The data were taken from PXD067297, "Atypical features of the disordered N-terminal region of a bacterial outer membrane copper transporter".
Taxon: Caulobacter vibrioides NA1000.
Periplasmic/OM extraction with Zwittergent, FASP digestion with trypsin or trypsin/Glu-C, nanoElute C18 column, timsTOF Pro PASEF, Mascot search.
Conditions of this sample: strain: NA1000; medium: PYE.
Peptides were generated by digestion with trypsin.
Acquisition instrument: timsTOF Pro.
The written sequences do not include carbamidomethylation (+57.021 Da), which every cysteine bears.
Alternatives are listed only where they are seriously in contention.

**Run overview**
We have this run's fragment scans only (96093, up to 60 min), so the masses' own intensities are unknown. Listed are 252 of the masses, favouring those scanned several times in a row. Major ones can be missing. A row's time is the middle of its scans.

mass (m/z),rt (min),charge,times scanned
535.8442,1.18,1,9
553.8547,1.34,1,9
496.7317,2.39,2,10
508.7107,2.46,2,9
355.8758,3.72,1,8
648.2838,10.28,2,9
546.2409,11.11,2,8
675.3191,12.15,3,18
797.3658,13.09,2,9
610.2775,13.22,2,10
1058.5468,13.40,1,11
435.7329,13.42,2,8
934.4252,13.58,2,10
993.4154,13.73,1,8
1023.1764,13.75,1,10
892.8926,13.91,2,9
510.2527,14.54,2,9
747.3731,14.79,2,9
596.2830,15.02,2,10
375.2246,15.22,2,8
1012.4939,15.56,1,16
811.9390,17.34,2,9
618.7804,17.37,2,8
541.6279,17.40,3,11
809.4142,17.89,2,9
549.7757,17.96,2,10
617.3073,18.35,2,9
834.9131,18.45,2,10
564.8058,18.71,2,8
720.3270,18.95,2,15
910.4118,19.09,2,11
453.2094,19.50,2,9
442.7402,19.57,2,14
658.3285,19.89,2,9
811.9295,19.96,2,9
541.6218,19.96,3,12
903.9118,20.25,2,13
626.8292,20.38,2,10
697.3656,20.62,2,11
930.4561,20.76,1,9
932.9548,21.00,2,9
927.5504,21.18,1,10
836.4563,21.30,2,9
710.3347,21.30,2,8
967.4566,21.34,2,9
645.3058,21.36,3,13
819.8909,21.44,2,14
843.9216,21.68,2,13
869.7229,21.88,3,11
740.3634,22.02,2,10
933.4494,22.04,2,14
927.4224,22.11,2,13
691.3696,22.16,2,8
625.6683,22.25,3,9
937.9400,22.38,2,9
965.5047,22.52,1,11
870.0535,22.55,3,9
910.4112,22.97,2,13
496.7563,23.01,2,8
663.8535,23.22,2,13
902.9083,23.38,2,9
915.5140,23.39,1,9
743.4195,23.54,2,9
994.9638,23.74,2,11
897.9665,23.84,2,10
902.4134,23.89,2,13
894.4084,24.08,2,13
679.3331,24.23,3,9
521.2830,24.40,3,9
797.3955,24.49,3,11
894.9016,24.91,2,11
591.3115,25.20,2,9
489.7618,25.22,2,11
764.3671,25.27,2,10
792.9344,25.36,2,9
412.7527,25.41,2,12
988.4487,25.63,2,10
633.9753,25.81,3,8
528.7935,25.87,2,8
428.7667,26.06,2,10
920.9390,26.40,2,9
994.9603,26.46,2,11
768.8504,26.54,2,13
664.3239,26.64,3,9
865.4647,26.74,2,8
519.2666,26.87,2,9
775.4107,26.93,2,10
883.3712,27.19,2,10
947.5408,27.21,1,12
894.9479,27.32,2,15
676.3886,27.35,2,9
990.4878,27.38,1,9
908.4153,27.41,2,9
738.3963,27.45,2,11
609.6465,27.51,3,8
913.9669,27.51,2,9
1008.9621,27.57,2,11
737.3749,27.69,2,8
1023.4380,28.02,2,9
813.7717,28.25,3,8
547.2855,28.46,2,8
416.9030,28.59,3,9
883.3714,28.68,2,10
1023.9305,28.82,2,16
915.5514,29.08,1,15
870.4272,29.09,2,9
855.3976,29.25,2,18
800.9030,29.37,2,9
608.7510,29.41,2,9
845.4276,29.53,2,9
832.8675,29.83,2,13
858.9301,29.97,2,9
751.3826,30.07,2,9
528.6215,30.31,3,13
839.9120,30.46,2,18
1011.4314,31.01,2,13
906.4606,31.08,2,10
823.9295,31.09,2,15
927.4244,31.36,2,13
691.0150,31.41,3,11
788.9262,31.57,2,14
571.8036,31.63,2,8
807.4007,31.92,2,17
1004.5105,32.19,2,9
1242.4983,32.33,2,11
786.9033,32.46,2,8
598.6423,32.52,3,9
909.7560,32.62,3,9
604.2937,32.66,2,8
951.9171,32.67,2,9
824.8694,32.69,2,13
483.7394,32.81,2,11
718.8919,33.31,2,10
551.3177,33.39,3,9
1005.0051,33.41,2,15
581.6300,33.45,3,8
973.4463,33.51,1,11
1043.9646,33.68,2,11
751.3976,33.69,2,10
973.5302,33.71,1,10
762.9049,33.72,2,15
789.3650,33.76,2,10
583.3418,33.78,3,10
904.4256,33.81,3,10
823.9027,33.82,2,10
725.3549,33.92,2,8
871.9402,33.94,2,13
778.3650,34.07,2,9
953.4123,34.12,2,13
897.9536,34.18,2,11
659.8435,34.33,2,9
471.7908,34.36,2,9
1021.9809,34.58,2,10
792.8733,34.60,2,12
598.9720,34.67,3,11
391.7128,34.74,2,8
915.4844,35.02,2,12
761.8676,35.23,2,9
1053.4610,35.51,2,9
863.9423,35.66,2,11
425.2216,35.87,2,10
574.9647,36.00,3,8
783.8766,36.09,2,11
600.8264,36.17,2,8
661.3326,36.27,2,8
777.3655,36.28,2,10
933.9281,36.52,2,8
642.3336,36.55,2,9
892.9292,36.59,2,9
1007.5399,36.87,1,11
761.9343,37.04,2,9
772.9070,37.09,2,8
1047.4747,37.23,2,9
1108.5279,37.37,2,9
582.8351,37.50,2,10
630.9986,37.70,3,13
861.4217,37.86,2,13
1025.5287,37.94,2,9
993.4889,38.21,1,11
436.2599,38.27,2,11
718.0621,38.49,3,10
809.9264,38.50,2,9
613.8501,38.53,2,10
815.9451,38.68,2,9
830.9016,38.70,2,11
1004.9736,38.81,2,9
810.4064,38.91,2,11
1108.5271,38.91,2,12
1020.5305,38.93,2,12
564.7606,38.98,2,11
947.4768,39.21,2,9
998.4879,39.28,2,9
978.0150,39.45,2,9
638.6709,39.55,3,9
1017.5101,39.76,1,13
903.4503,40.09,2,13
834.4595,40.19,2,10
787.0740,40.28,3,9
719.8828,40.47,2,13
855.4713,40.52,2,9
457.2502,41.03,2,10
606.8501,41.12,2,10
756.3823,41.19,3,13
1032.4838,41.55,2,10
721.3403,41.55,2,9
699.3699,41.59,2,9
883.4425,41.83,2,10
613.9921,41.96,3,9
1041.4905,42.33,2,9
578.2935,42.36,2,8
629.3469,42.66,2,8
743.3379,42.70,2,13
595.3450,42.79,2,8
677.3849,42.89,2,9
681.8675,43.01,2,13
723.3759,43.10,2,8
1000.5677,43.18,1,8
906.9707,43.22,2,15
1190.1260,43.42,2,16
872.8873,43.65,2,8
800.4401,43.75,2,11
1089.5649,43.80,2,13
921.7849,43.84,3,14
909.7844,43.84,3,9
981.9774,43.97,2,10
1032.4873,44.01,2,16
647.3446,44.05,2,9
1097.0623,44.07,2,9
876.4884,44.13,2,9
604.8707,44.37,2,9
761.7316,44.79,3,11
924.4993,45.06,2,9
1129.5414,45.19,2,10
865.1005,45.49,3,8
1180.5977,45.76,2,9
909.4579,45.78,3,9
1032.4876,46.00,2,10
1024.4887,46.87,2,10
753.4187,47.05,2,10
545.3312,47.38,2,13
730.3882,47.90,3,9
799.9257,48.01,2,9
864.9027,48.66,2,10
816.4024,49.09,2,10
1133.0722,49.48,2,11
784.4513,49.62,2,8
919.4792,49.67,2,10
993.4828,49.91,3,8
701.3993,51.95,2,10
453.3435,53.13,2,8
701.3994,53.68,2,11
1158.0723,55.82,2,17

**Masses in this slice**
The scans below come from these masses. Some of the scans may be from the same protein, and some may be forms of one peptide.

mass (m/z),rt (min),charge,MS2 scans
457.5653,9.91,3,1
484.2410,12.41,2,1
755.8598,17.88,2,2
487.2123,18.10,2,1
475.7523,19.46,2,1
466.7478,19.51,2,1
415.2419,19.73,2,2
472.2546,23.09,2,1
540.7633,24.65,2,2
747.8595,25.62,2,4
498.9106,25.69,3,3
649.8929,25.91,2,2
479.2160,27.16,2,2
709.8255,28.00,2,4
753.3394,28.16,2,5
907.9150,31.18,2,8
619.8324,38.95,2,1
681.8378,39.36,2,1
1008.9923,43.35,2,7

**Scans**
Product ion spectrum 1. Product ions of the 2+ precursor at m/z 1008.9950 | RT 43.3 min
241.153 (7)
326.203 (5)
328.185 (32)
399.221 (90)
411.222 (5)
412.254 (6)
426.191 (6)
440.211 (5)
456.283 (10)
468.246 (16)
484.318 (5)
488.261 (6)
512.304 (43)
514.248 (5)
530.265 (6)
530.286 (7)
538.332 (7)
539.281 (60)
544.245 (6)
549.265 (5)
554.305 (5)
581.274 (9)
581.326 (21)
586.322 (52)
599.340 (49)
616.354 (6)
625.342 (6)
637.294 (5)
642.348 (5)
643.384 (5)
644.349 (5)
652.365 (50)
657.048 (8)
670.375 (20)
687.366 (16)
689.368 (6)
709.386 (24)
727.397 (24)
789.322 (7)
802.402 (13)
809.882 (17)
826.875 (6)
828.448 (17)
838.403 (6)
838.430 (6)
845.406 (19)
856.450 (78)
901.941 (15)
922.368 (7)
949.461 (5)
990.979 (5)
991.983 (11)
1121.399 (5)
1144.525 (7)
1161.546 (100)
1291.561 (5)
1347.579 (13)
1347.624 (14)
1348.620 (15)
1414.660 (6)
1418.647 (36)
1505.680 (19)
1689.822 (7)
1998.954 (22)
Ranked matches:
- DVIALSAGEPDFDTPDNIK	99%
Annotated peaks:
241.153 (7) unknown
326.203 (5) unknown
328.185 (32) b_3
399.221 (90) b_4
411.222 (5) unknown
412.254 (6) unknown
426.191 (6) unknown
440.211 (5) internal PDNI
456.283 (10) unknown
468.246 (16) unknown
484.318 (5) unknown
488.261 (6) unknown
512.304 (43) b_5
514.248 (5) unknown
530.265 (6) unknown
530.286 (7) unknown
538.332 (7) unknown
539.281 (60) unknown
544.245 (6) unknown
549.265 (5) unknown
554.305 (5) unknown
581.274 (9) y_10^2
581.326 (21) b_6-H2O
586.322 (52) y_5
599.340 (49) b_6
616.354 (6) unknown
625.342 (6) unknown
637.294 (5) y_11-NH3^2
642.348 (5) unknown
643.384 (5) unknown
644.349 (5) unknown
652.365 (50) b_7-H2O
657.048 (8) unknown
670.375 (20) b_7
687.366 (16) y_6
689.368 (6) unknown
709.386 (24) b_8-H2O
727.397 (24) b_8
789.322 (7) unknown
802.402 (13) y_7
809.882 (17) y_15^2
826.875 (6) unknown
828.448 (17) a_9
838.403 (6) unknown
838.430 (6) b_9-H2O
845.406 (19) y_16^2
856.450 (78) b_9
901.941 (15) y_17^2
922.368 (7) unknown
949.461 (5) y_8
990.979 (5) unknown
991.983 (11) unknown
1121.399 (5) unknown
1144.525 (7) y_10-NH3
1161.546 (100) y_10
1291.561 (5) unknown
1347.579 (13) unknown
1347.624 (14) y_12
1348.620 (15) y_12 M+1
1414.660 (6) unknown
1418.647 (36) y_13
1505.680 (19) y_14
1689.822 (7) y_16
1998.954 (22) unknown

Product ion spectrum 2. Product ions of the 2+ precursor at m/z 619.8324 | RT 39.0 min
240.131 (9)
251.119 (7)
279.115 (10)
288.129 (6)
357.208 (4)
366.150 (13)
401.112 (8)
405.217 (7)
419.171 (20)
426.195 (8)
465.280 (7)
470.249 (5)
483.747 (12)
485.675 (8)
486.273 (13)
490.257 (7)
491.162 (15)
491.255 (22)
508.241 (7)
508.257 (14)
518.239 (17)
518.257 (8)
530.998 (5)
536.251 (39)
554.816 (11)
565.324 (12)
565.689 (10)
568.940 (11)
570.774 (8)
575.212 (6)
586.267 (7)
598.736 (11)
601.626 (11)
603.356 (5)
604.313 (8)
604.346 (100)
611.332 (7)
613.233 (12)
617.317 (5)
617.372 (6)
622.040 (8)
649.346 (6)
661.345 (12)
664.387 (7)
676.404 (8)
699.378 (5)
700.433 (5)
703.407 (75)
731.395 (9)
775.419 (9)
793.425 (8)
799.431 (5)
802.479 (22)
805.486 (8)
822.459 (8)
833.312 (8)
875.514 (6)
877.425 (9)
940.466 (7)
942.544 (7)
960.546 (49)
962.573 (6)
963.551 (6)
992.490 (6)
Ranked matches:
- MFSAVVLASASR	99%
Annotated peaks:
240.131 (9) unknown
251.119 (7) a_2
279.115 (10) b_2
288.129 (6) unknown
357.208 (4) unknown
366.150 (13) b_3
401.112 (8) unknown
405.217 (7) unknown
419.171 (20) b_4-H2O
426.195 (8) unknown
465.280 (7) unknown
470.249 (5) unknown
483.747 (12) unknown
485.675 (8) unknown
486.273 (13) unknown
490.257 (7) unknown
491.162 (15) unknown
491.255 (22) y_5
508.241 (7) unknown
508.257 (14) a_5
518.239 (17) b_5-H2O
518.257 (8) unknown
530.998 (5) unknown
536.251 (39) b_5
554.816 (11) unknown
565.324 (12) unknown
565.689 (10) unknown
568.940 (11) unknown
570.774 (8) unknown
575.212 (6) unknown
586.267 (7) unknown
598.736 (11) unknown
601.626 (11) unknown
603.356 (5) unknown
604.313 (8) unknown
604.346 (100) y_6
611.332 (7) unknown
613.233 (12) unknown
617.317 (5) b_6-H2O
617.372 (6) unknown
622.040 (8) unknown
649.346 (6) unknown
661.345 (12) unknown
664.387 (7) unknown
676.404 (8) unknown
699.378 (5) unknown
700.433 (5) unknown
703.407 (75) y_7
731.395 (9) unknown
775.419 (9) unknown
793.425 (8) unknown
799.431 (5) unknown
802.479 (22) y_8
805.486 (8) unknown
822.459 (8) unknown
833.312 (8) unknown
875.514 (6) unknown
877.425 (9) unknown
940.466 (7) unknown
942.544 (7) y_10-H2O
960.546 (49) y_10
962.573 (6) unknown
963.551 (6) unknown
992.490 (6) unknown

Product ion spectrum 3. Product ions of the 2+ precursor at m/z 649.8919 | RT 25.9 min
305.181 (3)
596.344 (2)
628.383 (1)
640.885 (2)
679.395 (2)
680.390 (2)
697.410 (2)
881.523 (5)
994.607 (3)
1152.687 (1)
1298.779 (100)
Ranked matches:
- RIAPSATIAISAK	90%
Annotated peaks:
305.181 (3) y_3
596.344 (2) b_6
628.383 (1) unknown
640.885 (2) precursor-H2O^2
679.395 (2) b_7-H2O
680.390 (2) unknown
697.410 (2) b_7
881.523 (5) b_9
994.607 (3) b_10
1152.687 (1) b_12
1298.779 (100) precursor

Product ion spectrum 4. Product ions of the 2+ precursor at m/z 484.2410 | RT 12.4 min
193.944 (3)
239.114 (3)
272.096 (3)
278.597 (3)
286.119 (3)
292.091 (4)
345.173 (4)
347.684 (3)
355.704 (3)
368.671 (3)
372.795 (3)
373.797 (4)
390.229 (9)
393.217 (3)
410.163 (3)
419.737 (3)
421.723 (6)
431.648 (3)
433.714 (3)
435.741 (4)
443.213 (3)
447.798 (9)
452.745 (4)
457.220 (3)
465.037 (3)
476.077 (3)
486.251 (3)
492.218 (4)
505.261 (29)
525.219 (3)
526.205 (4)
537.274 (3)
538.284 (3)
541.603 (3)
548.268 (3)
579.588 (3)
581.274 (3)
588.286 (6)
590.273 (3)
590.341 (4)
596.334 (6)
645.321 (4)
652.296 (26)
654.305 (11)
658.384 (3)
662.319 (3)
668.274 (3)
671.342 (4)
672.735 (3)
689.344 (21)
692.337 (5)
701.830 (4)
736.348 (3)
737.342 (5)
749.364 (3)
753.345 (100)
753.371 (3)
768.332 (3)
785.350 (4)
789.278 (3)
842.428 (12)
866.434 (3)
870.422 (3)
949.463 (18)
Ranked matches:
- TLTM(+15.99)N(+0.98)GVSK	98%
Annotated peaks:
193.944 (3) unknown
239.114 (3) unknown
272.096 (3) unknown
278.597 (3) unknown
286.119 (3) unknown
292.091 (4) unknown
345.173 (4) unknown
347.684 (3) unknown
355.704 (3) unknown
368.671 (3) unknown
372.795 (3) unknown
373.797 (4) unknown
390.229 (9) y_4
393.217 (3) unknown
410.163 (3) unknown
419.737 (3) unknown
421.723 (6) unknown
431.648 (3) unknown
433.714 (3) y_8^2
435.741 (4) unknown
443.213 (3) unknown
447.798 (9) unknown
452.745 (4) unknown
457.220 (3) unknown
465.037 (3) unknown
476.077 (3) unknown
486.251 (3) unknown
492.218 (4) unknown
505.261 (29) y_5
525.219 (3) unknown
526.205 (4) unknown
537.274 (3) unknown
538.284 (3) unknown
541.603 (3) unknown
548.268 (3) unknown
579.588 (3) unknown
581.274 (3) unknown
588.286 (6) unknown
590.273 (3) unknown
590.341 (4) unknown
596.334 (6) unknown
645.321 (4) unknown
652.296 (26) y_6
654.305 (11) unknown
658.384 (3) unknown
662.319 (3) unknown
668.274 (3) unknown
671.342 (4) unknown
672.735 (3) unknown
689.344 (21) y_7-CH4SO
692.337 (5) unknown
701.830 (4) unknown
736.348 (3) unknown
737.342 (5) unknown
749.364 (3) unknown
753.345 (100) y_7
753.371 (3) unknown
768.332 (3) unknown
785.350 (4) unknown
789.278 (3) unknown
842.428 (12) unknown
866.434 (3) y_8
870.422 (3) unknown
949.463 (18) unknown

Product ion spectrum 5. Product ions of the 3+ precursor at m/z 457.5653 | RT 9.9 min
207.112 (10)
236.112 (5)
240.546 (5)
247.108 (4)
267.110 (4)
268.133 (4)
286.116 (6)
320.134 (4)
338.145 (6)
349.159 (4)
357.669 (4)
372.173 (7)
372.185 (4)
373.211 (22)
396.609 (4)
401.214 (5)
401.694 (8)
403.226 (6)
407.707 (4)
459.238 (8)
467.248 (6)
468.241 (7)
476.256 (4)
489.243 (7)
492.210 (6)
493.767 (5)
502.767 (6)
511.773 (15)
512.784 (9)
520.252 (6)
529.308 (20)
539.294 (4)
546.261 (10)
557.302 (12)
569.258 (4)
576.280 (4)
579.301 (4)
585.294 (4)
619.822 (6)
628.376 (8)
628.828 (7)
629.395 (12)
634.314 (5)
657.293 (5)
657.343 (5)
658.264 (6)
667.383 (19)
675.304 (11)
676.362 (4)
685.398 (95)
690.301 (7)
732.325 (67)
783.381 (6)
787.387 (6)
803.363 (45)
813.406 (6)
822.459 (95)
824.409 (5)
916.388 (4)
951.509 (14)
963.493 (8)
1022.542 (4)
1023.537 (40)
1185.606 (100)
Ranked matches:
- GGAYAEHGVRPEK	99%
Annotated peaks:
207.112 (10) unknown
236.112 (5) unknown
240.546 (5) unknown
247.108 (4) unknown
267.110 (4) internal EH
268.133 (4) unknown
286.116 (6) unknown
320.134 (4) internal AEH-H2O
338.145 (6) internal AEH
349.159 (4) unknown
357.669 (4) unknown
372.173 (7) unknown
372.185 (4) unknown
373.211 (22) y_3
396.609 (4) unknown
401.214 (5) unknown
401.694 (8) unknown
403.226 (6) y_7-NH3^2
407.707 (4) unknown
459.238 (8) unknown
467.248 (6) y_8-H2O^2
468.241 (7) unknown
476.256 (4) y_8^2
489.243 (7) unknown
492.210 (6) unknown
493.767 (5) unknown
502.767 (6) y_9-H2O^2
511.773 (15) y_9^2
512.784 (9) unknown
520.252 (6) unknown
529.308 (20) y_4
539.294 (4) unknown
546.261 (10) unknown
557.302 (12) unknown
569.258 (4) unknown
576.280 (4) unknown
579.301 (4) unknown
585.294 (4) unknown
619.822 (6) y_11-H2O^2
628.376 (8) y_5
628.828 (7) y_11^2
629.395 (12) unknown
634.314 (5) unknown
657.293 (5) unknown
657.343 (5) y_12^2
658.264 (6) unknown
667.383 (19) y_6-H2O
675.304 (11) unknown
676.362 (4) unknown
685.398 (95) y_6
690.301 (7) unknown
732.325 (67) unknown
783.381 (6) unknown
787.387 (6) unknown
803.363 (45) unknown
813.406 (6) unknown
822.459 (95) y_7
824.409 (5) unknown
916.388 (4) unknown
951.509 (14) y_8
963.493 (8) unknown
1022.542 (4) y_9
1023.537 (40) unknown
1185.606 (100) y_10

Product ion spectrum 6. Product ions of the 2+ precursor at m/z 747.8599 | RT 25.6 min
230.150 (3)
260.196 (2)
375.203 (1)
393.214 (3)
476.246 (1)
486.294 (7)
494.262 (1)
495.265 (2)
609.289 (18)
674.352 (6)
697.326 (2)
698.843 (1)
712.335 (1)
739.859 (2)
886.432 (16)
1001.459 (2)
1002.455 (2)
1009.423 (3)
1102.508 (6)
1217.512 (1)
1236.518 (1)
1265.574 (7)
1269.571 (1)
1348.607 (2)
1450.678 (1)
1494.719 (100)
Ranked matches:
- TKYTDPDGMPELK	99%
Annotated peaks:
230.150 (3) b_2
260.196 (2) y_2
375.203 (1) b_3-H2O
393.214 (3) b_3
476.246 (1) b_4-H2O
486.294 (7) y_4
494.262 (1) b_4
495.265 (2) unknown
609.289 (18) b_5
674.352 (6) y_6
697.326 (2) y_12^2
698.843 (1) unknown
712.335 (1) unknown
739.859 (2) unknown
886.432 (16) y_8
1001.459 (2) y_9
1002.455 (2) y_9 M+1
1009.423 (3) b_9
1102.508 (6) y_10
1217.512 (1) b_11-H2O
1236.518 (1) unknown
1265.574 (7) y_11
1269.571 (1) unknown
1348.607 (2) b_12
1450.678 (1) unknown
1494.719 (100) precursor

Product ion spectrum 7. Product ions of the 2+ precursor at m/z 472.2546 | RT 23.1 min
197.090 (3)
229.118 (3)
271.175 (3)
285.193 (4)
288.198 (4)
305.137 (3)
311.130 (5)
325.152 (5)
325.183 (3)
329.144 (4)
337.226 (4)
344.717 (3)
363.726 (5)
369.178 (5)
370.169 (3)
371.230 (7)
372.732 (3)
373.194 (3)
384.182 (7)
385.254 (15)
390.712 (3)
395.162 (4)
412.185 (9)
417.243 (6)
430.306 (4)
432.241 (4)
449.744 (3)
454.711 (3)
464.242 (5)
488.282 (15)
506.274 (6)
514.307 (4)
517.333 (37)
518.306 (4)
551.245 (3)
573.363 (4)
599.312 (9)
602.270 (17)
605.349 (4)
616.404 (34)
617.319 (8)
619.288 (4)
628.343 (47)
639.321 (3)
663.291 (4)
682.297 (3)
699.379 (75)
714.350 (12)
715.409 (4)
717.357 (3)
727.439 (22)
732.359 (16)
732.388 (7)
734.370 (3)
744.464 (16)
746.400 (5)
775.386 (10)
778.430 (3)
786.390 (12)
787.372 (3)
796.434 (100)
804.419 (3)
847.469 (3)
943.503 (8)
Ranked matches:
- FPANEPLR	99%
Annotated peaks:
197.090 (3) unknown
229.118 (3) unknown
271.175 (3) y_2-NH3
285.193 (4) unknown
288.198 (4) y_2
305.137 (3) unknown
311.130 (5) unknown
325.152 (5) unknown
325.183 (3) unknown
329.144 (4) unknown
337.226 (4) unknown
344.717 (3) unknown
363.726 (5) unknown
369.178 (5) unknown
370.169 (3) unknown
371.230 (7) unknown
372.732 (3) unknown
373.194 (3) unknown
384.182 (7) unknown
385.254 (15) y_3
390.712 (3) unknown
395.162 (4) unknown
412.185 (9) internal PANE
417.243 (6) unknown
430.306 (4) unknown
432.241 (4) unknown
449.744 (3) unknown
454.711 (3) unknown
464.242 (5) unknown
488.282 (15) unknown
506.274 (6) unknown
514.307 (4) y_4
517.333 (37) unknown
518.306 (4) unknown
551.245 (3) unknown
573.363 (4) unknown
599.312 (9) unknown
602.270 (17) unknown
605.349 (4) unknown
616.404 (34) unknown
617.319 (8) unknown
619.288 (4) unknown
628.343 (47) y_5
639.321 (3) unknown
663.291 (4) unknown
682.297 (3) unknown
699.379 (75) y_6
714.350 (12) unknown
715.409 (4) unknown
717.357 (3) unknown
727.439 (22) unknown
732.359 (16) unknown
732.388 (7) unknown
734.370 (3) unknown
744.464 (16) unknown
746.400 (5) unknown
775.386 (10) unknown
778.430 (3) y_7-H2O
786.390 (12) unknown
787.372 (3) unknown
796.434 (100) y_7
804.419 (3) unknown
847.469 (3) unknown
943.503 (8) precursor

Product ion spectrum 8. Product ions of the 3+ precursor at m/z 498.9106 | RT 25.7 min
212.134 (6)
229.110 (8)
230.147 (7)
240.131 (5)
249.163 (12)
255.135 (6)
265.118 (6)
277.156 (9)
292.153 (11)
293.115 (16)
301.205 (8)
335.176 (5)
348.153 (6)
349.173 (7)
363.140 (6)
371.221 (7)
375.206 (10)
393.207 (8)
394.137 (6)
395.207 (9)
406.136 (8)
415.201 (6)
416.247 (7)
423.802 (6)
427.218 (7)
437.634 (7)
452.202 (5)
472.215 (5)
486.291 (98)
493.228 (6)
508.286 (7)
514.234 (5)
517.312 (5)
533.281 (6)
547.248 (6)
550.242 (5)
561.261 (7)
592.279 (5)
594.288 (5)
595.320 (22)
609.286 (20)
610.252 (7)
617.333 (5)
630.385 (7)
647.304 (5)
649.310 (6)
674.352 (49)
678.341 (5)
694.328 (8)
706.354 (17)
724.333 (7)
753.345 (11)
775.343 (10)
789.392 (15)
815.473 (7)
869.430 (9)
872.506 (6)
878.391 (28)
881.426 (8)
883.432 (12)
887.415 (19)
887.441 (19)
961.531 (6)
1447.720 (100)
The same neutral mass as scan 6, in a different charge state and at about the same time. Recurring here: scan 6's b_2, b_3, b_5, y_4 and y_6.
Ranked matches:
- TKYTDPDGMPELK	99%
Annotated peaks:
212.134 (6) unknown
229.110 (8) unknown
230.147 (7) b_2
240.131 (5) unknown
249.163 (12) unknown
255.135 (6) unknown
265.118 (6) unknown
277.156 (9) unknown
292.153 (11) unknown
293.115 (16) unknown
301.205 (8) unknown
335.176 (5) unknown
348.153 (6) unknown
349.173 (7) unknown
363.140 (6) unknown
371.221 (7) unknown
375.206 (10) b_3-H2O
393.207 (8) b_3
394.137 (6) unknown
395.207 (9) unknown
406.136 (8) unknown
415.201 (6) unknown
416.247 (7) unknown
423.802 (6) unknown
427.218 (7) unknown
437.634 (7) unknown
452.202 (5) unknown
472.215 (5) unknown
486.291 (98) y_4
493.228 (6) precursor-NH3^3
508.286 (7) unknown
514.234 (5) unknown
517.312 (5) unknown
533.281 (6) unknown
547.248 (6) unknown
550.242 (5) unknown
561.261 (7) unknown
592.279 (5) unknown
594.288 (5) unknown
595.320 (22) unknown
609.286 (20) b_5
610.252 (7) unknown
617.333 (5) y_5
630.385 (7) unknown
647.304 (5) unknown
649.310 (6) unknown
674.352 (49) y_6
678.341 (5) a_6
694.328 (8) unknown
706.354 (17) b_6
724.333 (7) unknown
753.345 (11) unknown
775.343 (10) unknown
789.392 (15) y_7
815.473 (7) unknown
869.430 (9) unknown
872.506 (6) unknown
878.391 (28) b_8
881.426 (8) unknown
883.432 (12) unknown
887.415 (19) unknown
887.441 (19) unknown
961.531 (6) unknown
1447.720 (100) unknown

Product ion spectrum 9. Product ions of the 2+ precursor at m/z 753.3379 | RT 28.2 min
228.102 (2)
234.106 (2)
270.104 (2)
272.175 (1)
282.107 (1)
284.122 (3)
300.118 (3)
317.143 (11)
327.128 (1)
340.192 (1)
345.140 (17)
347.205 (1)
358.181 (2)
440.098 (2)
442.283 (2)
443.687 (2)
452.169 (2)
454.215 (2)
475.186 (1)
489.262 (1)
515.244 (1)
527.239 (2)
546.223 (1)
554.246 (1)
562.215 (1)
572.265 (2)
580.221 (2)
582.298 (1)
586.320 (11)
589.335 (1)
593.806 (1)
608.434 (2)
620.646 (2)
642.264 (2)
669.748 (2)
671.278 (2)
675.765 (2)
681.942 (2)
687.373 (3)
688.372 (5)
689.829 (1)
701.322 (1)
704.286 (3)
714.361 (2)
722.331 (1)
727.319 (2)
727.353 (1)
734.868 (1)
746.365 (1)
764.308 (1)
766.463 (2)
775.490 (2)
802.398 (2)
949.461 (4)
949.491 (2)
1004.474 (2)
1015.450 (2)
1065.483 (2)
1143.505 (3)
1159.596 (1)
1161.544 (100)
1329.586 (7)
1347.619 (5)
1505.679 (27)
Against scan 1, this peptide measures about 511.31 Da lighter. Recurring here: scan 1's y_5, y_6, y_7, y_8, y_10 and y_12. Moved by the same mass: scan 1's b_9 to 345.140 (b_4 here).
Ranked matches:
- SAGEPDFDTPDNIK	99%
Annotated peaks:
228.102 (2) unknown
234.106 (2) unknown
270.104 (2) unknown
272.175 (1) unknown
282.107 (1) unknown
284.122 (3) unknown
300.118 (3) unknown
317.143 (11) unknown
327.128 (1) b_4-H2O
340.192 (1) unknown
345.140 (17) b_4
347.205 (1) unknown
358.181 (2) unknown
440.098 (2) unknown
442.283 (2) unknown
443.687 (2) unknown
452.169 (2) unknown
454.215 (2) unknown
475.186 (1) internal PDFD
489.262 (1) y_4
515.244 (1) unknown
527.239 (2) unknown
546.223 (1) unknown
554.246 (1) unknown
562.215 (1) unknown
572.265 (2) y_10-H2O^2
580.221 (2) unknown
582.298 (1) unknown
586.320 (11) y_5
589.335 (1) unknown
593.806 (1) unknown
608.434 (2) unknown
620.646 (2) unknown
642.264 (2) unknown
669.748 (2) unknown
671.278 (2) unknown
675.765 (2) unknown
681.942 (2) unknown
687.373 (3) y_6
688.372 (5) unknown
689.829 (1) unknown
701.322 (1) y_13-NH3^2
704.286 (3) b_7
714.361 (2) unknown
722.331 (1) unknown
727.319 (2) unknown
727.353 (1) unknown
734.868 (1) unknown
746.365 (1) unknown
764.308 (1) unknown
766.463 (2) unknown
775.490 (2) unknown
802.398 (2) y_7
949.461 (4) y_8
949.491 (2) unknown
1004.474 (2) unknown
1015.450 (2) unknown
1065.483 (2) unknown
1143.505 (3) unknown
1159.596 (1) unknown
1161.544 (100) y_10
1329.586 (7) y_12-H2O
1347.619 (5) y_12
1505.679 (27) precursor

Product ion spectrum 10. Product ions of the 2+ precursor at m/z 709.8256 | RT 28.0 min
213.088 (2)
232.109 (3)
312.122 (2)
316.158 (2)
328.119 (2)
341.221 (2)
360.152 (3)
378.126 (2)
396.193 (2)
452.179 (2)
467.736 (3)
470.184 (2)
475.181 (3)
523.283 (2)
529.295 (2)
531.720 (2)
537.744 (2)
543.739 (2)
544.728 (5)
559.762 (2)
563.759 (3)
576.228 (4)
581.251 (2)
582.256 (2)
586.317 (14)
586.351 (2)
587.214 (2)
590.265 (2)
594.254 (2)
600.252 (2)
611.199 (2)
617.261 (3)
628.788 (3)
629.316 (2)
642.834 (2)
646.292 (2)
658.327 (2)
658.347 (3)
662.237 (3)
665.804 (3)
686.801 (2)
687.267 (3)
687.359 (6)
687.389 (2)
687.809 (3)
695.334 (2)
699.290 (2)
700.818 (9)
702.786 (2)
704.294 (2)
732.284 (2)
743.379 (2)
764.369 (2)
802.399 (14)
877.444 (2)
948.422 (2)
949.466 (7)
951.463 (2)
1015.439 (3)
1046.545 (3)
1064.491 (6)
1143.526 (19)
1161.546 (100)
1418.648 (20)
Against scan 9, this peptide measures about 87.02 Da lighter. Shared peaks include that scan's y_5, y_6, y_7, y_8 and y_10. Shifted by that mass: scan 9's b_7 to 617.261 (b_6 here).
Ranked matches:
- AGEPDFDTPDNIK	99%
Annotated peaks:
213.088 (2) internal PD
232.109 (3) unknown
312.122 (2) unknown
316.158 (2) unknown
328.119 (2) unknown
341.221 (2) unknown
360.152 (3) unknown
378.126 (2) unknown
396.193 (2) unknown
452.179 (2) b_5-H2O
467.736 (3) unknown
470.184 (2) b_5
475.181 (3) internal PDFD
523.283 (2) unknown
529.295 (2) unknown
531.720 (2) unknown
537.744 (2) unknown
543.739 (2) unknown
544.728 (5) unknown
559.762 (2) unknown
563.759 (3) unknown
576.228 (4) internal PDFDT
581.251 (2) unknown
582.256 (2) unknown
586.317 (14) y_5
586.351 (2) unknown
587.214 (2) unknown
590.265 (2) unknown
594.254 (2) unknown
600.252 (2) unknown
611.199 (2) unknown
617.261 (3) b_6
628.788 (3) unknown
629.316 (2) unknown
642.834 (2) unknown
646.292 (2) unknown
658.327 (2) unknown
658.347 (3) unknown
662.237 (3) unknown
665.804 (3) y_12-NH3^2
686.801 (2) unknown
687.267 (3) unknown
687.359 (6) y_6
687.389 (2) unknown
687.809 (3) unknown
695.334 (2) unknown
699.290 (2) unknown
700.818 (9) precursor-H2O^2
702.786 (2) unknown
704.294 (2) a_7
732.284 (2) b_7
743.379 (2) unknown
764.369 (2) unknown
802.399 (14) y_7
877.444 (2) unknown
948.422 (2) unknown
949.466 (7) y_8
951.463 (2) unknown
1015.439 (3) unknown
1046.545 (3) unknown
1064.491 (6) y_9
1143.526 (19) y_10-H2O
1161.546 (100) y_10
1418.648 (20) precursor

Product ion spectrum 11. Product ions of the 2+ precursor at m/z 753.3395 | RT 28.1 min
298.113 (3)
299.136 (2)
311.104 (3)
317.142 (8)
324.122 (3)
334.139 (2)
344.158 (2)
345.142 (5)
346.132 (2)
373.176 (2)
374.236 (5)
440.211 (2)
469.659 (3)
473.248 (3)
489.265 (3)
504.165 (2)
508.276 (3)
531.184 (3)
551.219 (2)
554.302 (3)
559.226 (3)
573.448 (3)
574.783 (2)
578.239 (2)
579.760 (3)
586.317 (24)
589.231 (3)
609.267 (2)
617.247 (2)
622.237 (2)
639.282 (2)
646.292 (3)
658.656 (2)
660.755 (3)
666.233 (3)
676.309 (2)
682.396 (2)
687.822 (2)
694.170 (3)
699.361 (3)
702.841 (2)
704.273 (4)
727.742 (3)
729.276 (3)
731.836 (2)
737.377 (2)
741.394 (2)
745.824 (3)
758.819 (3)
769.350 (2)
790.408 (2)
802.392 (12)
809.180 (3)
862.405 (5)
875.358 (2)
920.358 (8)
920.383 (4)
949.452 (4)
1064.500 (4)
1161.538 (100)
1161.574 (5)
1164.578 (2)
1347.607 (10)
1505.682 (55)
The same precursor as scan 9 and at about the same time. Recurring here: that scan's b_4, y_4, y_5, y_7, y_8, y_10 and y_12.
Ranked matches:
- SAGEPDFDTPDNIK	99%
Annotated peaks:
298.113 (3) unknown
299.136 (2) unknown
311.104 (3) unknown
317.142 (8) a_4
324.122 (3) unknown
334.139 (2) unknown
344.158 (2) unknown
345.142 (5) b_4
346.132 (2) unknown
373.176 (2) unknown
374.236 (5) y_3
440.211 (2) internal PDNI
469.659 (3) unknown
473.248 (3) unknown
489.265 (3) y_4
504.165 (2) unknown
508.276 (3) unknown
531.184 (3) unknown
551.219 (2) unknown
554.302 (3) unknown
559.226 (3) unknown
573.448 (3) unknown
574.783 (2) unknown
578.239 (2) unknown
579.760 (3) unknown
586.317 (24) y_5
589.231 (3) unknown
609.267 (2) unknown
617.247 (2) unknown
622.237 (2) unknown
639.282 (2) unknown
646.292 (3) unknown
658.656 (2) unknown
660.755 (3) unknown
666.233 (3) unknown
676.309 (2) unknown
682.396 (2) unknown
687.822 (2) unknown
694.170 (3) unknown
699.361 (3) unknown
702.841 (2) unknown
704.273 (4) unknown
727.742 (3) unknown
729.276 (3) unknown
731.836 (2) unknown
737.377 (2) unknown
741.394 (2) unknown
745.824 (3) unknown
758.819 (3) unknown
769.350 (2) unknown
790.408 (2) unknown
802.392 (12) y_7
809.180 (3) unknown
862.405 (5) unknown
875.358 (2) unknown
920.358 (8) b_9
920.383 (4) unknown
949.452 (4) y_8
1064.500 (4) y_9
1161.538 (100) y_10
1161.574 (5) unknown
1164.578 (2) unknown
1347.607 (10) y_12
1505.682 (55) unknown

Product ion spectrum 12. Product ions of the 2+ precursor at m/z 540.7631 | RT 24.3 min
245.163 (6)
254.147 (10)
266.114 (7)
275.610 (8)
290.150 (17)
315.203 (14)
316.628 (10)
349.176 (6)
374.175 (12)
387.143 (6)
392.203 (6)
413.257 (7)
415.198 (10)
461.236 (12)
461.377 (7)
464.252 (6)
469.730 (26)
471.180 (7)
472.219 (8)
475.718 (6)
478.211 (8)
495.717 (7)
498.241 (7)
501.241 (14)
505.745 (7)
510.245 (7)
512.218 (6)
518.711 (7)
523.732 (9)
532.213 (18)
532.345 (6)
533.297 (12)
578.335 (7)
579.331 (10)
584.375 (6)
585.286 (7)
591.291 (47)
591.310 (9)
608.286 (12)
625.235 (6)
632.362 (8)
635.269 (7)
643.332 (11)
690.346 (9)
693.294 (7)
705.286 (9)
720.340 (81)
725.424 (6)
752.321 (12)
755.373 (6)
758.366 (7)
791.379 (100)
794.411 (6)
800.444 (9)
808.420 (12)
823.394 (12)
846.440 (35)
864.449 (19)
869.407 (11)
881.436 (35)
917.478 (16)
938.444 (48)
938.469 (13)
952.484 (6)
Ranked matches:
- AAFAEIESDK	99%
Annotated peaks:
245.163 (6) unknown
254.147 (10) unknown
266.114 (7) unknown
275.610 (8) unknown
290.150 (17) b_3
315.203 (14) unknown
316.628 (10) unknown
349.176 (6) y_3
374.175 (12) unknown
387.143 (6) unknown
392.203 (6) unknown
413.257 (7) unknown
415.198 (10) unknown
461.236 (12) internal FAEI
461.377 (7) unknown
464.252 (6) unknown
469.730 (26) y_8^2
471.180 (7) unknown
472.219 (8) b_5-H2O
475.718 (6) unknown
478.211 (8) y_4
495.717 (7) unknown
498.241 (7) unknown
501.241 (14) unknown
505.745 (7) unknown
510.245 (7) unknown
512.218 (6) unknown
518.711 (7) unknown
523.732 (9) unknown
532.213 (18) unknown
532.345 (6) unknown
533.297 (12) unknown
578.335 (7) unknown
579.331 (10) unknown
584.375 (6) unknown
585.286 (7) unknown
591.291 (47) y_5
591.310 (9) unknown
608.286 (12) unknown
625.235 (6) unknown
632.362 (8) unknown
635.269 (7) unknown
643.332 (11) unknown
690.346 (9) unknown
693.294 (7) unknown
705.286 (9) unknown
720.340 (81) y_6
725.424 (6) unknown
752.321 (12) unknown
755.373 (6) unknown
758.366 (7) unknown
791.379 (100) y_7
794.411 (6) unknown
800.444 (9) unknown
808.420 (12) unknown
823.394 (12) unknown
846.440 (35) unknown
864.449 (19) unknown
869.407 (11) unknown
881.436 (35) unknown
917.478 (16) unknown
938.444 (48) y_8
938.469 (13) unknown
952.484 (6) unknown

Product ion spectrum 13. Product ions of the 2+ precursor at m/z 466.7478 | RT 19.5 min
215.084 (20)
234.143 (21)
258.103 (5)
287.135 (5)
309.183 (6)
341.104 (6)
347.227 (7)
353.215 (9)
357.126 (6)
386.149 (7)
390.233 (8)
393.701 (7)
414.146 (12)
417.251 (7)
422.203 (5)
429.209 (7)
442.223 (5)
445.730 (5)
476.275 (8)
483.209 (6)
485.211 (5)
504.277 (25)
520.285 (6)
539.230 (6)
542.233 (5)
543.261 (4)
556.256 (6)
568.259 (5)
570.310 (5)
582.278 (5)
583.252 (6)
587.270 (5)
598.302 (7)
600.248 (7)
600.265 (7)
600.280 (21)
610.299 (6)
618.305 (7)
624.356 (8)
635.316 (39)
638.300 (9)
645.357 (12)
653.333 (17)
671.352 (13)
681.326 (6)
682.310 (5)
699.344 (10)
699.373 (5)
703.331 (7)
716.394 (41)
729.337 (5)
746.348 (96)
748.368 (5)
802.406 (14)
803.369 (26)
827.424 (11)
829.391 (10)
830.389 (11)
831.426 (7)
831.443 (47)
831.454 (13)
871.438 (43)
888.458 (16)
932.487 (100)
Ranked matches:
- TLT(-18.01)MNGVSK	70%
- T(-18.01)LTMNGVSK	20%
The doubt is over which residue is modified.
Annotated peaks, assuming the first:
215.084 (20) unknown
234.143 (21) y_2
258.103 (5) unknown
287.135 (5) unknown
309.183 (6) unknown
341.104 (6) unknown
347.227 (7) unknown
353.215 (9) unknown
357.126 (6) unknown
386.149 (7) internal T(-18.01)MNG
390.233 (8) y_4
393.701 (7) unknown
414.146 (12) unknown
417.251 (7) unknown
422.203 (5) unknown
429.209 (7) b_4
442.223 (5) unknown
445.730 (5) unknown
476.275 (8) unknown
483.209 (6) unknown
485.211 (5) unknown
504.277 (25) y_5
520.285 (6) unknown
539.230 (6) unknown
542.233 (5) unknown
543.261 (4) b_5
556.256 (6) unknown
568.259 (5) unknown
570.310 (5) unknown
582.278 (5) b_6-H2O
583.252 (6) b_6-NH3
587.270 (5) unknown
598.302 (7) unknown
600.248 (7) unknown
600.265 (7) unknown
600.280 (21) b_6
610.299 (6) unknown
618.305 (7) unknown
624.356 (8) unknown
635.316 (39) y_6
638.300 (9) unknown
645.357 (12) unknown
653.333 (17) unknown
671.352 (13) a_7
681.326 (6) b_7-H2O
682.310 (5) b_7-NH3
699.344 (10) b_7
699.373 (5) unknown
703.331 (7) unknown
716.394 (41) unknown
729.337 (5) unknown
746.348 (96) unknown
748.368 (5) unknown
802.406 (14) unknown
803.369 (26) unknown
827.424 (11) unknown
829.391 (10) unknown
830.389 (11) unknown
831.426 (7) unknown
831.443 (47) y_8
831.454 (13) unknown
871.438 (43) unknown
888.458 (16) unknown
932.487 (100) precursor

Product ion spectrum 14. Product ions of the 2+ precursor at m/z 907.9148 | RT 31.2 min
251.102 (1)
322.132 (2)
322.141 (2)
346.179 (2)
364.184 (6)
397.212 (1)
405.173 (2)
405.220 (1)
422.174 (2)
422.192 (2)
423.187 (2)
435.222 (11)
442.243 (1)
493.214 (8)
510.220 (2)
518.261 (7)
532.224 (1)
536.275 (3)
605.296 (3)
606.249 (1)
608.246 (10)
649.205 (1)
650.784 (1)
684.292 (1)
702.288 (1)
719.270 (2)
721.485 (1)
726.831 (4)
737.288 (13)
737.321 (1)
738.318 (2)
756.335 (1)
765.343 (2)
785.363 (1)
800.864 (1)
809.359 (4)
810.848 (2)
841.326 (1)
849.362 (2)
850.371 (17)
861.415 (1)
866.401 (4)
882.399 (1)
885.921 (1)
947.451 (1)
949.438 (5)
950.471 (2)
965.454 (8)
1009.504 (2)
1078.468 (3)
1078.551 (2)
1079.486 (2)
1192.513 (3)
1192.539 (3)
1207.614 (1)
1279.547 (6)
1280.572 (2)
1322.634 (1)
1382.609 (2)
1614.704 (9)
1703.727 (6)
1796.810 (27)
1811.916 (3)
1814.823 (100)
Ranked matches:
- ISYATSNEVLEDACSR	99%
Annotated peaks:
251.102 (1) unknown
322.132 (2) unknown
322.141 (2) internal SYA
346.179 (2) b_3-H2O
364.184 (6) b_3
397.212 (1) unknown
405.173 (2) unknown
405.220 (1) unknown
422.174 (2) y_3
422.192 (2) unknown
423.187 (2) internal SYAT
435.222 (11) b_4
442.243 (1) unknown
493.214 (8) y_4
510.220 (2) unknown
518.261 (7) b_5-H2O
532.224 (1) unknown
536.275 (3) b_5
605.296 (3) b_6-H2O
606.249 (1) unknown
608.246 (10) y_5
649.205 (1) unknown
650.784 (1) unknown
684.292 (1) unknown
702.288 (1) unknown
719.270 (2) y_6-H2O
721.485 (1) unknown
726.831 (4) unknown
737.288 (13) y_6
737.321 (1) unknown
738.318 (2) unknown
756.335 (1) unknown
765.343 (2) unknown
785.363 (1) unknown
800.864 (1) unknown
809.359 (4) unknown
810.848 (2) unknown
841.326 (1) unknown
849.362 (2) b_8-NH3
850.371 (17) y_7
861.415 (1) unknown
866.401 (4) b_8
882.399 (1) unknown
885.921 (1) unknown
947.451 (1) b_9-H2O
949.438 (5) y_8
950.471 (2) unknown
965.454 (8) b_9
1009.504 (2) unknown
1078.468 (3) y_9
1078.551 (2) b_10
1079.486 (2) unknown
1192.513 (3) unknown
1192.539 (3) y_10
1207.614 (1) unknown
1279.547 (6) y_11
1280.572 (2) unknown
1322.634 (1) b_12
1382.609 (2) unknown
1614.704 (9) y_14
1703.727 (6) unknown
1796.810 (27) unknown
1811.916 (3) unknown
1814.823 (100) precursor

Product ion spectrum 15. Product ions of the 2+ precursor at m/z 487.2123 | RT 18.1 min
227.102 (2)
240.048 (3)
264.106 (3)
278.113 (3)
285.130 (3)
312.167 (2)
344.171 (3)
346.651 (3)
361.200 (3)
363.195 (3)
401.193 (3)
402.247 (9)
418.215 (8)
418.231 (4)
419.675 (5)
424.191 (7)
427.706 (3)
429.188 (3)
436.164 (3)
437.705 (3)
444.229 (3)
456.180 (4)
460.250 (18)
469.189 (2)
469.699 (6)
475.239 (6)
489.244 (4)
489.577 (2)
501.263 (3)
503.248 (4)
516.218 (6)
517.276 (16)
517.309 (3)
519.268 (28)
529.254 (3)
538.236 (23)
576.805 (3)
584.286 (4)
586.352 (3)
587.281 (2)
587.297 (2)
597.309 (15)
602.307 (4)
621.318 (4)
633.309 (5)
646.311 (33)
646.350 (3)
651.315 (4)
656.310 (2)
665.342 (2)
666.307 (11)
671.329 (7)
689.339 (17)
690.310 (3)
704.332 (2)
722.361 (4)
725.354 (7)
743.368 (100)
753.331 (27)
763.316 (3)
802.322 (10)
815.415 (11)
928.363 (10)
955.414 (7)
Ranked matches:
- GYSM(+15.99)TGWR	99%
Annotated peaks:
227.102 (2) unknown
240.048 (3) unknown
264.106 (3) unknown
278.113 (3) unknown
285.130 (3) unknown
312.167 (2) unknown
344.171 (3) y_2-NH3
346.651 (3) unknown
361.200 (3) y_2
363.195 (3) unknown
401.193 (3) y_3-NH3
402.247 (9) unknown
418.215 (8) y_3
418.231 (4) unknown
419.675 (5) unknown
424.191 (7) unknown
427.706 (3) unknown
429.188 (3) unknown
436.164 (3) unknown
437.705 (3) unknown
444.229 (3) unknown
456.180 (4) unknown
460.250 (18) unknown
469.189 (2) unknown
469.699 (6) unknown
475.239 (6) unknown
489.244 (4) unknown
489.577 (2) unknown
501.263 (3) y_4-H2O
503.248 (4) unknown
516.218 (6) unknown
517.276 (16) unknown
517.309 (3) unknown
519.268 (28) y_4
529.254 (3) unknown
538.236 (23) unknown
576.805 (3) unknown
584.286 (4) unknown
586.352 (3) unknown
587.281 (2) unknown
587.297 (2) unknown
597.309 (15) unknown
602.307 (4) y_5-CH4SO
621.318 (4) unknown
633.309 (5) unknown
646.311 (33) unknown
646.350 (3) unknown
651.315 (4) unknown
656.310 (2) unknown
665.342 (2) unknown
666.307 (11) y_5
671.329 (7) unknown
689.339 (17) y_6-CH4SO
690.310 (3) unknown
704.332 (2) unknown
722.361 (4) unknown
725.354 (7) unknown
743.368 (100) unknown
753.331 (27) y_6
763.316 (3) unknown
802.322 (10) unknown
815.415 (11) unknown
928.363 (10) unknown
955.414 (7) unknown

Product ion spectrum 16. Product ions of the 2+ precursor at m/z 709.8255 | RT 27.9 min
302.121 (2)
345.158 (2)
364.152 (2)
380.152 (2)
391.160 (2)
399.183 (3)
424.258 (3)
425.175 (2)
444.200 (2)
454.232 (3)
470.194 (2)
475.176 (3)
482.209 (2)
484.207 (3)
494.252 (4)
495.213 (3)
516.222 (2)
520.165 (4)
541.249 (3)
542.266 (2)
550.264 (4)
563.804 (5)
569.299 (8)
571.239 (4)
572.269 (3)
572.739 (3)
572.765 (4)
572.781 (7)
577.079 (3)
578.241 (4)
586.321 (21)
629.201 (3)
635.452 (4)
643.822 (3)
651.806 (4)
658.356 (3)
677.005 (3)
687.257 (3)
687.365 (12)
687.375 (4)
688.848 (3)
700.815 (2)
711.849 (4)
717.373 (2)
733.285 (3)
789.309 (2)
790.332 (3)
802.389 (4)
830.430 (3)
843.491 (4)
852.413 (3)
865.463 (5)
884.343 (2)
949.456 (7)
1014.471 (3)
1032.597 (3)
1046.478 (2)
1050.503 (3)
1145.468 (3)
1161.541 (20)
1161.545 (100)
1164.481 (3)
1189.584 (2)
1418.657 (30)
Same precursor as scan 10 and at about the same time. The peaks in common include scan 10's b_5, y_5, y_6, y_7, y_8 and y_10.
Ranked matches:
- AGEPDFDTPDNIK	90%
Annotated peaks:
302.121 (2) unknown
345.158 (2) unknown
364.152 (2) internal FDT
380.152 (2) unknown
391.160 (2) unknown
399.183 (3) unknown
424.258 (3) unknown
425.175 (2) unknown
444.200 (2) unknown
454.232 (3) unknown
470.194 (2) b_5
475.176 (3) unknown
482.209 (2) unknown
484.207 (3) unknown
494.252 (4) unknown
495.213 (3) unknown
516.222 (2) unknown
520.165 (4) unknown
541.249 (3) unknown
542.266 (2) unknown
550.264 (4) unknown
563.804 (5) unknown
569.299 (8) y_5-NH3
571.239 (4) unknown
572.269 (3) y_10-H2O^2
572.739 (3) unknown
572.765 (4) y_10-NH3^2
572.781 (7) unknown
577.079 (3) unknown
578.241 (4) unknown
586.321 (21) y_5
629.201 (3) unknown
635.452 (4) unknown
643.822 (3) unknown
651.806 (4) unknown
658.356 (3) unknown
677.005 (3) unknown
687.257 (3) unknown
687.365 (12) y_6
687.375 (4) unknown
688.848 (3) unknown
700.815 (2) precursor-H2O^2
711.849 (4) unknown
717.373 (2) unknown
733.285 (3) unknown
789.309 (2) unknown
790.332 (3) unknown
802.389 (4) y_7
830.430 (3) unknown
843.491 (4) unknown
852.413 (3) unknown
865.463 (5) unknown
884.343 (2) unknown
949.456 (7) y_8
1014.471 (3) unknown
1032.597 (3) unknown
1046.478 (2) y_9-H2O
1050.503 (3) unknown
1145.468 (3) unknown
1161.541 (20) y_10
1161.545 (100) unknown
1164.481 (3) unknown
1189.584 (2) unknown
1418.657 (30) unknown

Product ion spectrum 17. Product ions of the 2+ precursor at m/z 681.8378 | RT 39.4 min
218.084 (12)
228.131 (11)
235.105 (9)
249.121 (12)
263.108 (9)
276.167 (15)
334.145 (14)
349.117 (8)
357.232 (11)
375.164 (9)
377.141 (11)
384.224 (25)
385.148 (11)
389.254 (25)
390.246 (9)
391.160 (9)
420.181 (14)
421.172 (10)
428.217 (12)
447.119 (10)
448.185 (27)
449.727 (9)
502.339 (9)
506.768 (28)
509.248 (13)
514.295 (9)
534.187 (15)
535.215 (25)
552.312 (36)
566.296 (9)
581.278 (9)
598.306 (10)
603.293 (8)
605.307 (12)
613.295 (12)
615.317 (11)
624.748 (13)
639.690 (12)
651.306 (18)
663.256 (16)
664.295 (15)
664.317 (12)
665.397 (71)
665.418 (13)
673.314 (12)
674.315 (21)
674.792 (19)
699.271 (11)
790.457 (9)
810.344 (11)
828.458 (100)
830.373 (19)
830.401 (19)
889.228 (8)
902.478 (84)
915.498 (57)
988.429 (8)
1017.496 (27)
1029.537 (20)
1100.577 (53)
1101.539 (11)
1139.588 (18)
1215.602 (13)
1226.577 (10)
Ranked matches:
- FDANSYLYITR	99%
Annotated peaks:
218.084 (12) unknown
228.131 (11) unknown
235.105 (9) a_2
249.121 (12) unknown
263.108 (9) unknown
276.167 (15) y_2
334.145 (14) b_3
349.117 (8) unknown
357.232 (11) unknown
375.164 (9) unknown
377.141 (11) unknown
384.224 (25) unknown
385.148 (11) unknown
389.254 (25) y_3
390.246 (9) unknown
391.160 (9) unknown
420.181 (14) unknown
421.172 (10) unknown
428.217 (12) unknown
447.119 (10) unknown
448.185 (27) b_4
449.727 (9) unknown
502.339 (9) unknown
506.768 (28) y_8-NH3^2
509.248 (13) unknown
514.295 (9) unknown
534.187 (15) unknown
535.215 (25) b_5
552.312 (36) y_4
566.296 (9) unknown
581.278 (9) unknown
598.306 (10) unknown
603.293 (8) unknown
605.307 (12) unknown
613.295 (12) unknown
615.317 (11) unknown
624.748 (13) unknown
639.690 (12) unknown
651.306 (18) unknown
663.256 (16) unknown
664.295 (15) unknown
664.317 (12) unknown
665.397 (71) y_5
665.418 (13) unknown
673.314 (12) precursor-NH3^2
674.315 (21) unknown
674.792 (19) unknown
699.271 (11) unknown
790.457 (9) unknown
810.344 (11) unknown
828.458 (100) y_6
830.373 (19) unknown
830.401 (19) unknown
889.228 (8) unknown
902.478 (84) unknown
915.498 (57) y_7
988.429 (8) unknown
1017.496 (27) unknown
1029.537 (20) y_8
1100.577 (53) y_9
1101.539 (11) unknown
1139.588 (18) unknown
1215.602 (13) y_10
1226.577 (10) unknown

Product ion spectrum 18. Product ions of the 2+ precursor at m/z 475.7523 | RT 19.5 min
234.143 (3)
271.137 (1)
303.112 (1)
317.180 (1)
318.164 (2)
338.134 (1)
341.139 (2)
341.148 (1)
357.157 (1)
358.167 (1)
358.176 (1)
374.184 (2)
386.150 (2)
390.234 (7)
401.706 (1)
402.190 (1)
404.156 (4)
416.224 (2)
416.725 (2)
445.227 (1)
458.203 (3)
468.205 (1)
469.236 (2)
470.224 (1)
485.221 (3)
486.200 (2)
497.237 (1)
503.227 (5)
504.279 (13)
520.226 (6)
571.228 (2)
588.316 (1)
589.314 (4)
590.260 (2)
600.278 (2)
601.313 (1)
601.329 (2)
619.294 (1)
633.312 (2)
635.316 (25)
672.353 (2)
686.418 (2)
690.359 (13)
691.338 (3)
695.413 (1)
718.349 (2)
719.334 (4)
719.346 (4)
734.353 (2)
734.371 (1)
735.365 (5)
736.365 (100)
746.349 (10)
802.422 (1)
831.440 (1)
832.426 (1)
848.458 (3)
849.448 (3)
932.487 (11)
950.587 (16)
Relative to scan 4, the neutral mass is about 16.98 Da lighter. Recurring here: that scan's y_4. Moved by the same mass: that scan's y_6 to 635.316, y_7 to 736.365, y_8 to 849.448.
Ranked matches:
- TLTMNGVSK	99%
Annotated peaks:
234.143 (3) y_2
271.137 (1) unknown
303.112 (1) internal MNG
317.180 (1) unknown
318.164 (2) y_6^2
338.134 (1) unknown
341.139 (2) unknown
341.148 (1) unknown
357.157 (1) unknown
358.167 (1) unknown
358.176 (1) unknown
374.184 (2) unknown
386.150 (2) unknown
390.234 (7) y_4
401.706 (1) unknown
402.190 (1) unknown
404.156 (4) internal TMNG
416.224 (2) y_8-H2O^2
416.725 (2) unknown
445.227 (1) unknown
458.203 (3) unknown
468.205 (1) unknown
469.236 (2) unknown
470.224 (1) unknown
485.221 (3) unknown
486.200 (2) unknown
497.237 (1) unknown
503.227 (5) unknown
504.279 (13) y_5
520.226 (6) unknown
571.228 (2) unknown
588.316 (1) unknown
589.314 (4) unknown
590.260 (2) unknown
600.278 (2) b_6-H2O
601.313 (1) unknown
601.329 (2) unknown
619.294 (1) unknown
633.312 (2) unknown
635.316 (25) y_6
672.353 (2) unknown
686.418 (2) unknown
690.359 (13) unknown
691.338 (3) unknown
695.413 (1) unknown
718.349 (2) y_7-H2O
719.334 (4) y_7-NH3
719.346 (4) unknown
734.353 (2) unknown
734.371 (1) unknown
735.365 (5) unknown
736.365 (100) y_7
746.349 (10) unknown
802.422 (1) unknown
831.440 (1) y_8-H2O
832.426 (1) y_8-NH3
848.458 (3) unknown
849.448 (3) y_8
932.487 (11) unknown
950.587 (16) unknown

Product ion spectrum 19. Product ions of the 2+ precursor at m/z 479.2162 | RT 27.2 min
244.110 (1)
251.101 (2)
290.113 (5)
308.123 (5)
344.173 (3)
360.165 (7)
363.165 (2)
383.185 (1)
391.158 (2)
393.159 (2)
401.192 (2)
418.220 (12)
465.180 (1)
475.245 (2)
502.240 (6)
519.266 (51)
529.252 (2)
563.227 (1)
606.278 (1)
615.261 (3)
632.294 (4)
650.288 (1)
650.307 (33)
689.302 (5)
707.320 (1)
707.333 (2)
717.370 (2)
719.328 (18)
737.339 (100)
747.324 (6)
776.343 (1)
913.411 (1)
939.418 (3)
Compared with scan 15, the neutral mass is about 15.99 Da lighter. The peaks in common include scan 15's y_3 and y_4. Moved by the same mass: that scan's y_5 to 650.307, y_6 to 737.339.
Ranked matches:
- GYSMTGWR	99%
Annotated peaks:
244.110 (1) internal GW
251.101 (2) internal YS
290.113 (5) b_3-H2O
308.123 (5) b_3
344.173 (3) y_2-NH3
360.165 (7) y_6-H2O^2
363.165 (2) unknown
383.185 (1) unknown
391.158 (2) unknown
393.159 (2) unknown
401.192 (2) y_3-NH3
418.220 (12) y_3
465.180 (1) unknown
475.245 (2) unknown
502.240 (6) y_4-NH3
519.266 (51) y_4
529.252 (2) unknown
563.227 (1) unknown
606.278 (1) unknown
615.261 (3) unknown
632.294 (4) y_5-H2O
650.288 (1) unknown
650.307 (33) y_5
689.302 (5) unknown
707.320 (1) unknown
707.333 (2) unknown
717.370 (2) unknown
719.328 (18) y_6-H2O
737.339 (100) y_6
747.324 (6) unknown
776.343 (1) unknown
913.411 (1) unknown
939.418 (3) unknown

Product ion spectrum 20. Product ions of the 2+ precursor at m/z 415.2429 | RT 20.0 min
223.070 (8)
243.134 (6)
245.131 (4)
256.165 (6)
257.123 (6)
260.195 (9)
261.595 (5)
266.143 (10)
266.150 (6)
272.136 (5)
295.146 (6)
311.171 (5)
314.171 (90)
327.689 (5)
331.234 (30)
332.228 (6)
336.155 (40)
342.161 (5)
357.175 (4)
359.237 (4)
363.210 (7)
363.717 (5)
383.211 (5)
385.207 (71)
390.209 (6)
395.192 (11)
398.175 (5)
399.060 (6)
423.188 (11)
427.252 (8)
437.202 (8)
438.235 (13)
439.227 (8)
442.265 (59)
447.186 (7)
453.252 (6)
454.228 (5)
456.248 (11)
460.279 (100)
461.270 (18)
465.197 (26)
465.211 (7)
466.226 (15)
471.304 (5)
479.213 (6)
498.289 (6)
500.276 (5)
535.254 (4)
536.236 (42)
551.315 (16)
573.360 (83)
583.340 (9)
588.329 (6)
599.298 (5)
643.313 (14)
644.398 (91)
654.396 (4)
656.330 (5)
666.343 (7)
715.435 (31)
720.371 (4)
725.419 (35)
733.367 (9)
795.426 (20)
Ranked matches:
- NAAIEAIK	99%
Annotated peaks:
223.070 (8) unknown
243.134 (6) unknown
245.131 (4) unknown
256.165 (6) internal AAI
257.123 (6) b_3
260.195 (9) y_2
261.595 (5) unknown
266.143 (10) unknown
266.150 (6) unknown
272.136 (5) unknown
295.146 (6) unknown
311.171 (5) unknown
314.171 (90) internal AIE
327.689 (5) unknown
331.234 (30) y_3
332.228 (6) unknown
336.155 (40) unknown
342.161 (5) unknown
357.175 (4) unknown
359.237 (4) unknown
363.210 (7) unknown
363.717 (5) unknown
383.211 (5) unknown
385.207 (71) internal AAIE
390.209 (6) unknown
395.192 (11) unknown
398.175 (5) unknown
399.060 (6) unknown
423.188 (11) unknown
427.252 (8) internal IEAI
437.202 (8) unknown
438.235 (13) unknown
439.227 (8) unknown
442.265 (59) y_4-H2O
447.186 (7) unknown
453.252 (6) unknown
454.228 (5) unknown
456.248 (11) unknown
460.279 (100) y_4
461.270 (18) unknown
465.197 (26) unknown
465.211 (7) unknown
466.226 (15) unknown
471.304 (5) unknown
479.213 (6) unknown
498.289 (6) unknown
500.276 (5) unknown
535.254 (4) unknown
536.236 (42) unknown
551.315 (16) unknown
573.360 (83) y_5
583.340 (9) unknown
588.329 (6) unknown
599.298 (5) unknown
643.313 (14) unknown
644.398 (91) y_6
654.396 (4) unknown
656.330 (5) unknown
666.343 (7) b_7-NH3
715.435 (31) y_7
720.371 (4) unknown
725.419 (35) unknown
733.367 (9) unknown
795.426 (20) unknown

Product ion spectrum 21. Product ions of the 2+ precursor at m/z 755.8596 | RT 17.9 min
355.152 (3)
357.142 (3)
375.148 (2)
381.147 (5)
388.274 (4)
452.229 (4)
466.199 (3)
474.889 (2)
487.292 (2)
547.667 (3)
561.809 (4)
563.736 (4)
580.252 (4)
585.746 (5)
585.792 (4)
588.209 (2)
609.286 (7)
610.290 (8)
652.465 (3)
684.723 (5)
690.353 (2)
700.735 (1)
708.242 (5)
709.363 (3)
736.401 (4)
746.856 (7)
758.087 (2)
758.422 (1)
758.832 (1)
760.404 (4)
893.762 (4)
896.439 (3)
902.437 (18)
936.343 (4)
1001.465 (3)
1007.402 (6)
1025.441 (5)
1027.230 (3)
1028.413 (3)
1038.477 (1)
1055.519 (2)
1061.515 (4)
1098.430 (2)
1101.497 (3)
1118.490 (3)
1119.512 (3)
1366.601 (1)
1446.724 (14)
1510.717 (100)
Against scan 6, this peptide measures about 16.00 Da heavier. Shared peaks include scan 6's b_5. Shifted by that mass: that scan's b_9 to 1025.441, y_6 to 690.353, y_8 to 902.437, y_10 to 1118.490.
Ranked matches:
- TKYTDPDGM(+15.99)PELK	90%
Annotated peaks:
355.152 (3) unknown
357.142 (3) unknown
375.148 (2) unknown
381.147 (5) unknown
388.274 (4) unknown
452.229 (4) unknown
466.199 (3) unknown
474.889 (2) unknown
487.292 (2) unknown
547.667 (3) unknown
561.809 (4) unknown
563.736 (4) unknown
580.252 (4) unknown
585.746 (5) unknown
585.792 (4) unknown
588.209 (2) unknown
609.286 (7) b_5
610.290 (8) unknown
652.465 (3) unknown
684.723 (5) unknown
690.353 (2) y_6
700.735 (1) unknown
708.242 (5) unknown
709.363 (3) unknown
736.401 (4) unknown
746.856 (7) precursor-H2O^2
758.087 (2) unknown
758.422 (1) unknown
758.832 (1) unknown
760.404 (4) unknown
893.762 (4) unknown
896.439 (3) unknown
902.437 (18) y_8
936.343 (4) unknown
1001.465 (3) unknown
1007.402 (6) b_9-H2O
1025.441 (5) b_9
1027.230 (3) unknown
1028.413 (3) unknown
1038.477 (1) unknown
1055.519 (2) unknown
1061.515 (4) unknown
1098.430 (2) unknown
1101.497 (3) y_10-NH3
1118.490 (3) y_10
1119.512 (3) unknown
1366.601 (1) unknown
1446.724 (14) unknown
1510.717 (100) precursor

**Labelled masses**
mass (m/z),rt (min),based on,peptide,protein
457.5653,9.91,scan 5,GGAYAEHGVRPEK,metXA
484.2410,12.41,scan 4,TLTM(+15.99)N(+0.98)GVSK,Aminotransferase (A0A0H3C8I0)
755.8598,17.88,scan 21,TKYTDPDGM(+15.99)PELK,Aminotransferase (A0A0H3C8I0)
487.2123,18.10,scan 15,GYSM(+15.99)TGWR,Aminotransferase (A0A0H3C8I0)
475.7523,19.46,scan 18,TLTMNGVSK,Aminotransferase (A0A0H3C8I0)
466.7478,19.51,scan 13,TLT(-18.01)MNGVSK (site uncertain),Aminotransferase (A0A0H3C8I0)
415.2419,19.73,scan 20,NAAIEAIK,Aminotransferase (A0A0H3C8I0)
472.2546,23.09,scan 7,FPANEPLR,metXA
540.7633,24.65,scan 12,AAFAEIESDK,metXA
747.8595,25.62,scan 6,TKYTDPDGMPELK,Aminotransferase (A0A0H3C8I0)
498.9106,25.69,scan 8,TKYTDPDGMPELK,Aminotransferase (A0A0H3C8I0)
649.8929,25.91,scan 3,RIAPSATIAISAK,Aminotransferase (A0A0H3C8I0)
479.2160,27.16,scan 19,GYSMTGWR,Aminotransferase (A0A0H3C8I0)
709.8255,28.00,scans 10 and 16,AGEPDFDTPDNIK,Aminotransferase (A0A0H3C8I0)
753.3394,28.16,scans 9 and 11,SAGEPDFDTPDNIK,Aminotransferase (A0A0H3C8I0)
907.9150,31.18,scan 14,ISYATSNEVLEDACSR,Aminotransferase (A0A0H3C8I0)
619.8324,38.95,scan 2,MFSAVVLASASR,metXA
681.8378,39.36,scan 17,FDANSYLYITR,metXA
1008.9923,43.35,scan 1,DVIALSAGEPDFDTPDNIK,Aminotransferase (A0A0H3C8I0)

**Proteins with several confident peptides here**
- Scans 1, 3, 4, 6, 8, 9, 10, 11, 13, 14, 15, 16, 18, 19, 20 and 21: 9 peptides of Aminotransferase (CCNA_01603, A0A0H3C8I0). These scans cover residues 10-22, 32-58, 62-74, 231-247 and 376-391 of its 400 residues.
- Scans 2, 5, 7, 12 and 17: 5 peptides of Homoserine O-acetyltransferase (metXA, B8GZZ0). These scans cover residues 17-24, 172-183, 207-219, 276-286 and 343-352 of its 382 residues.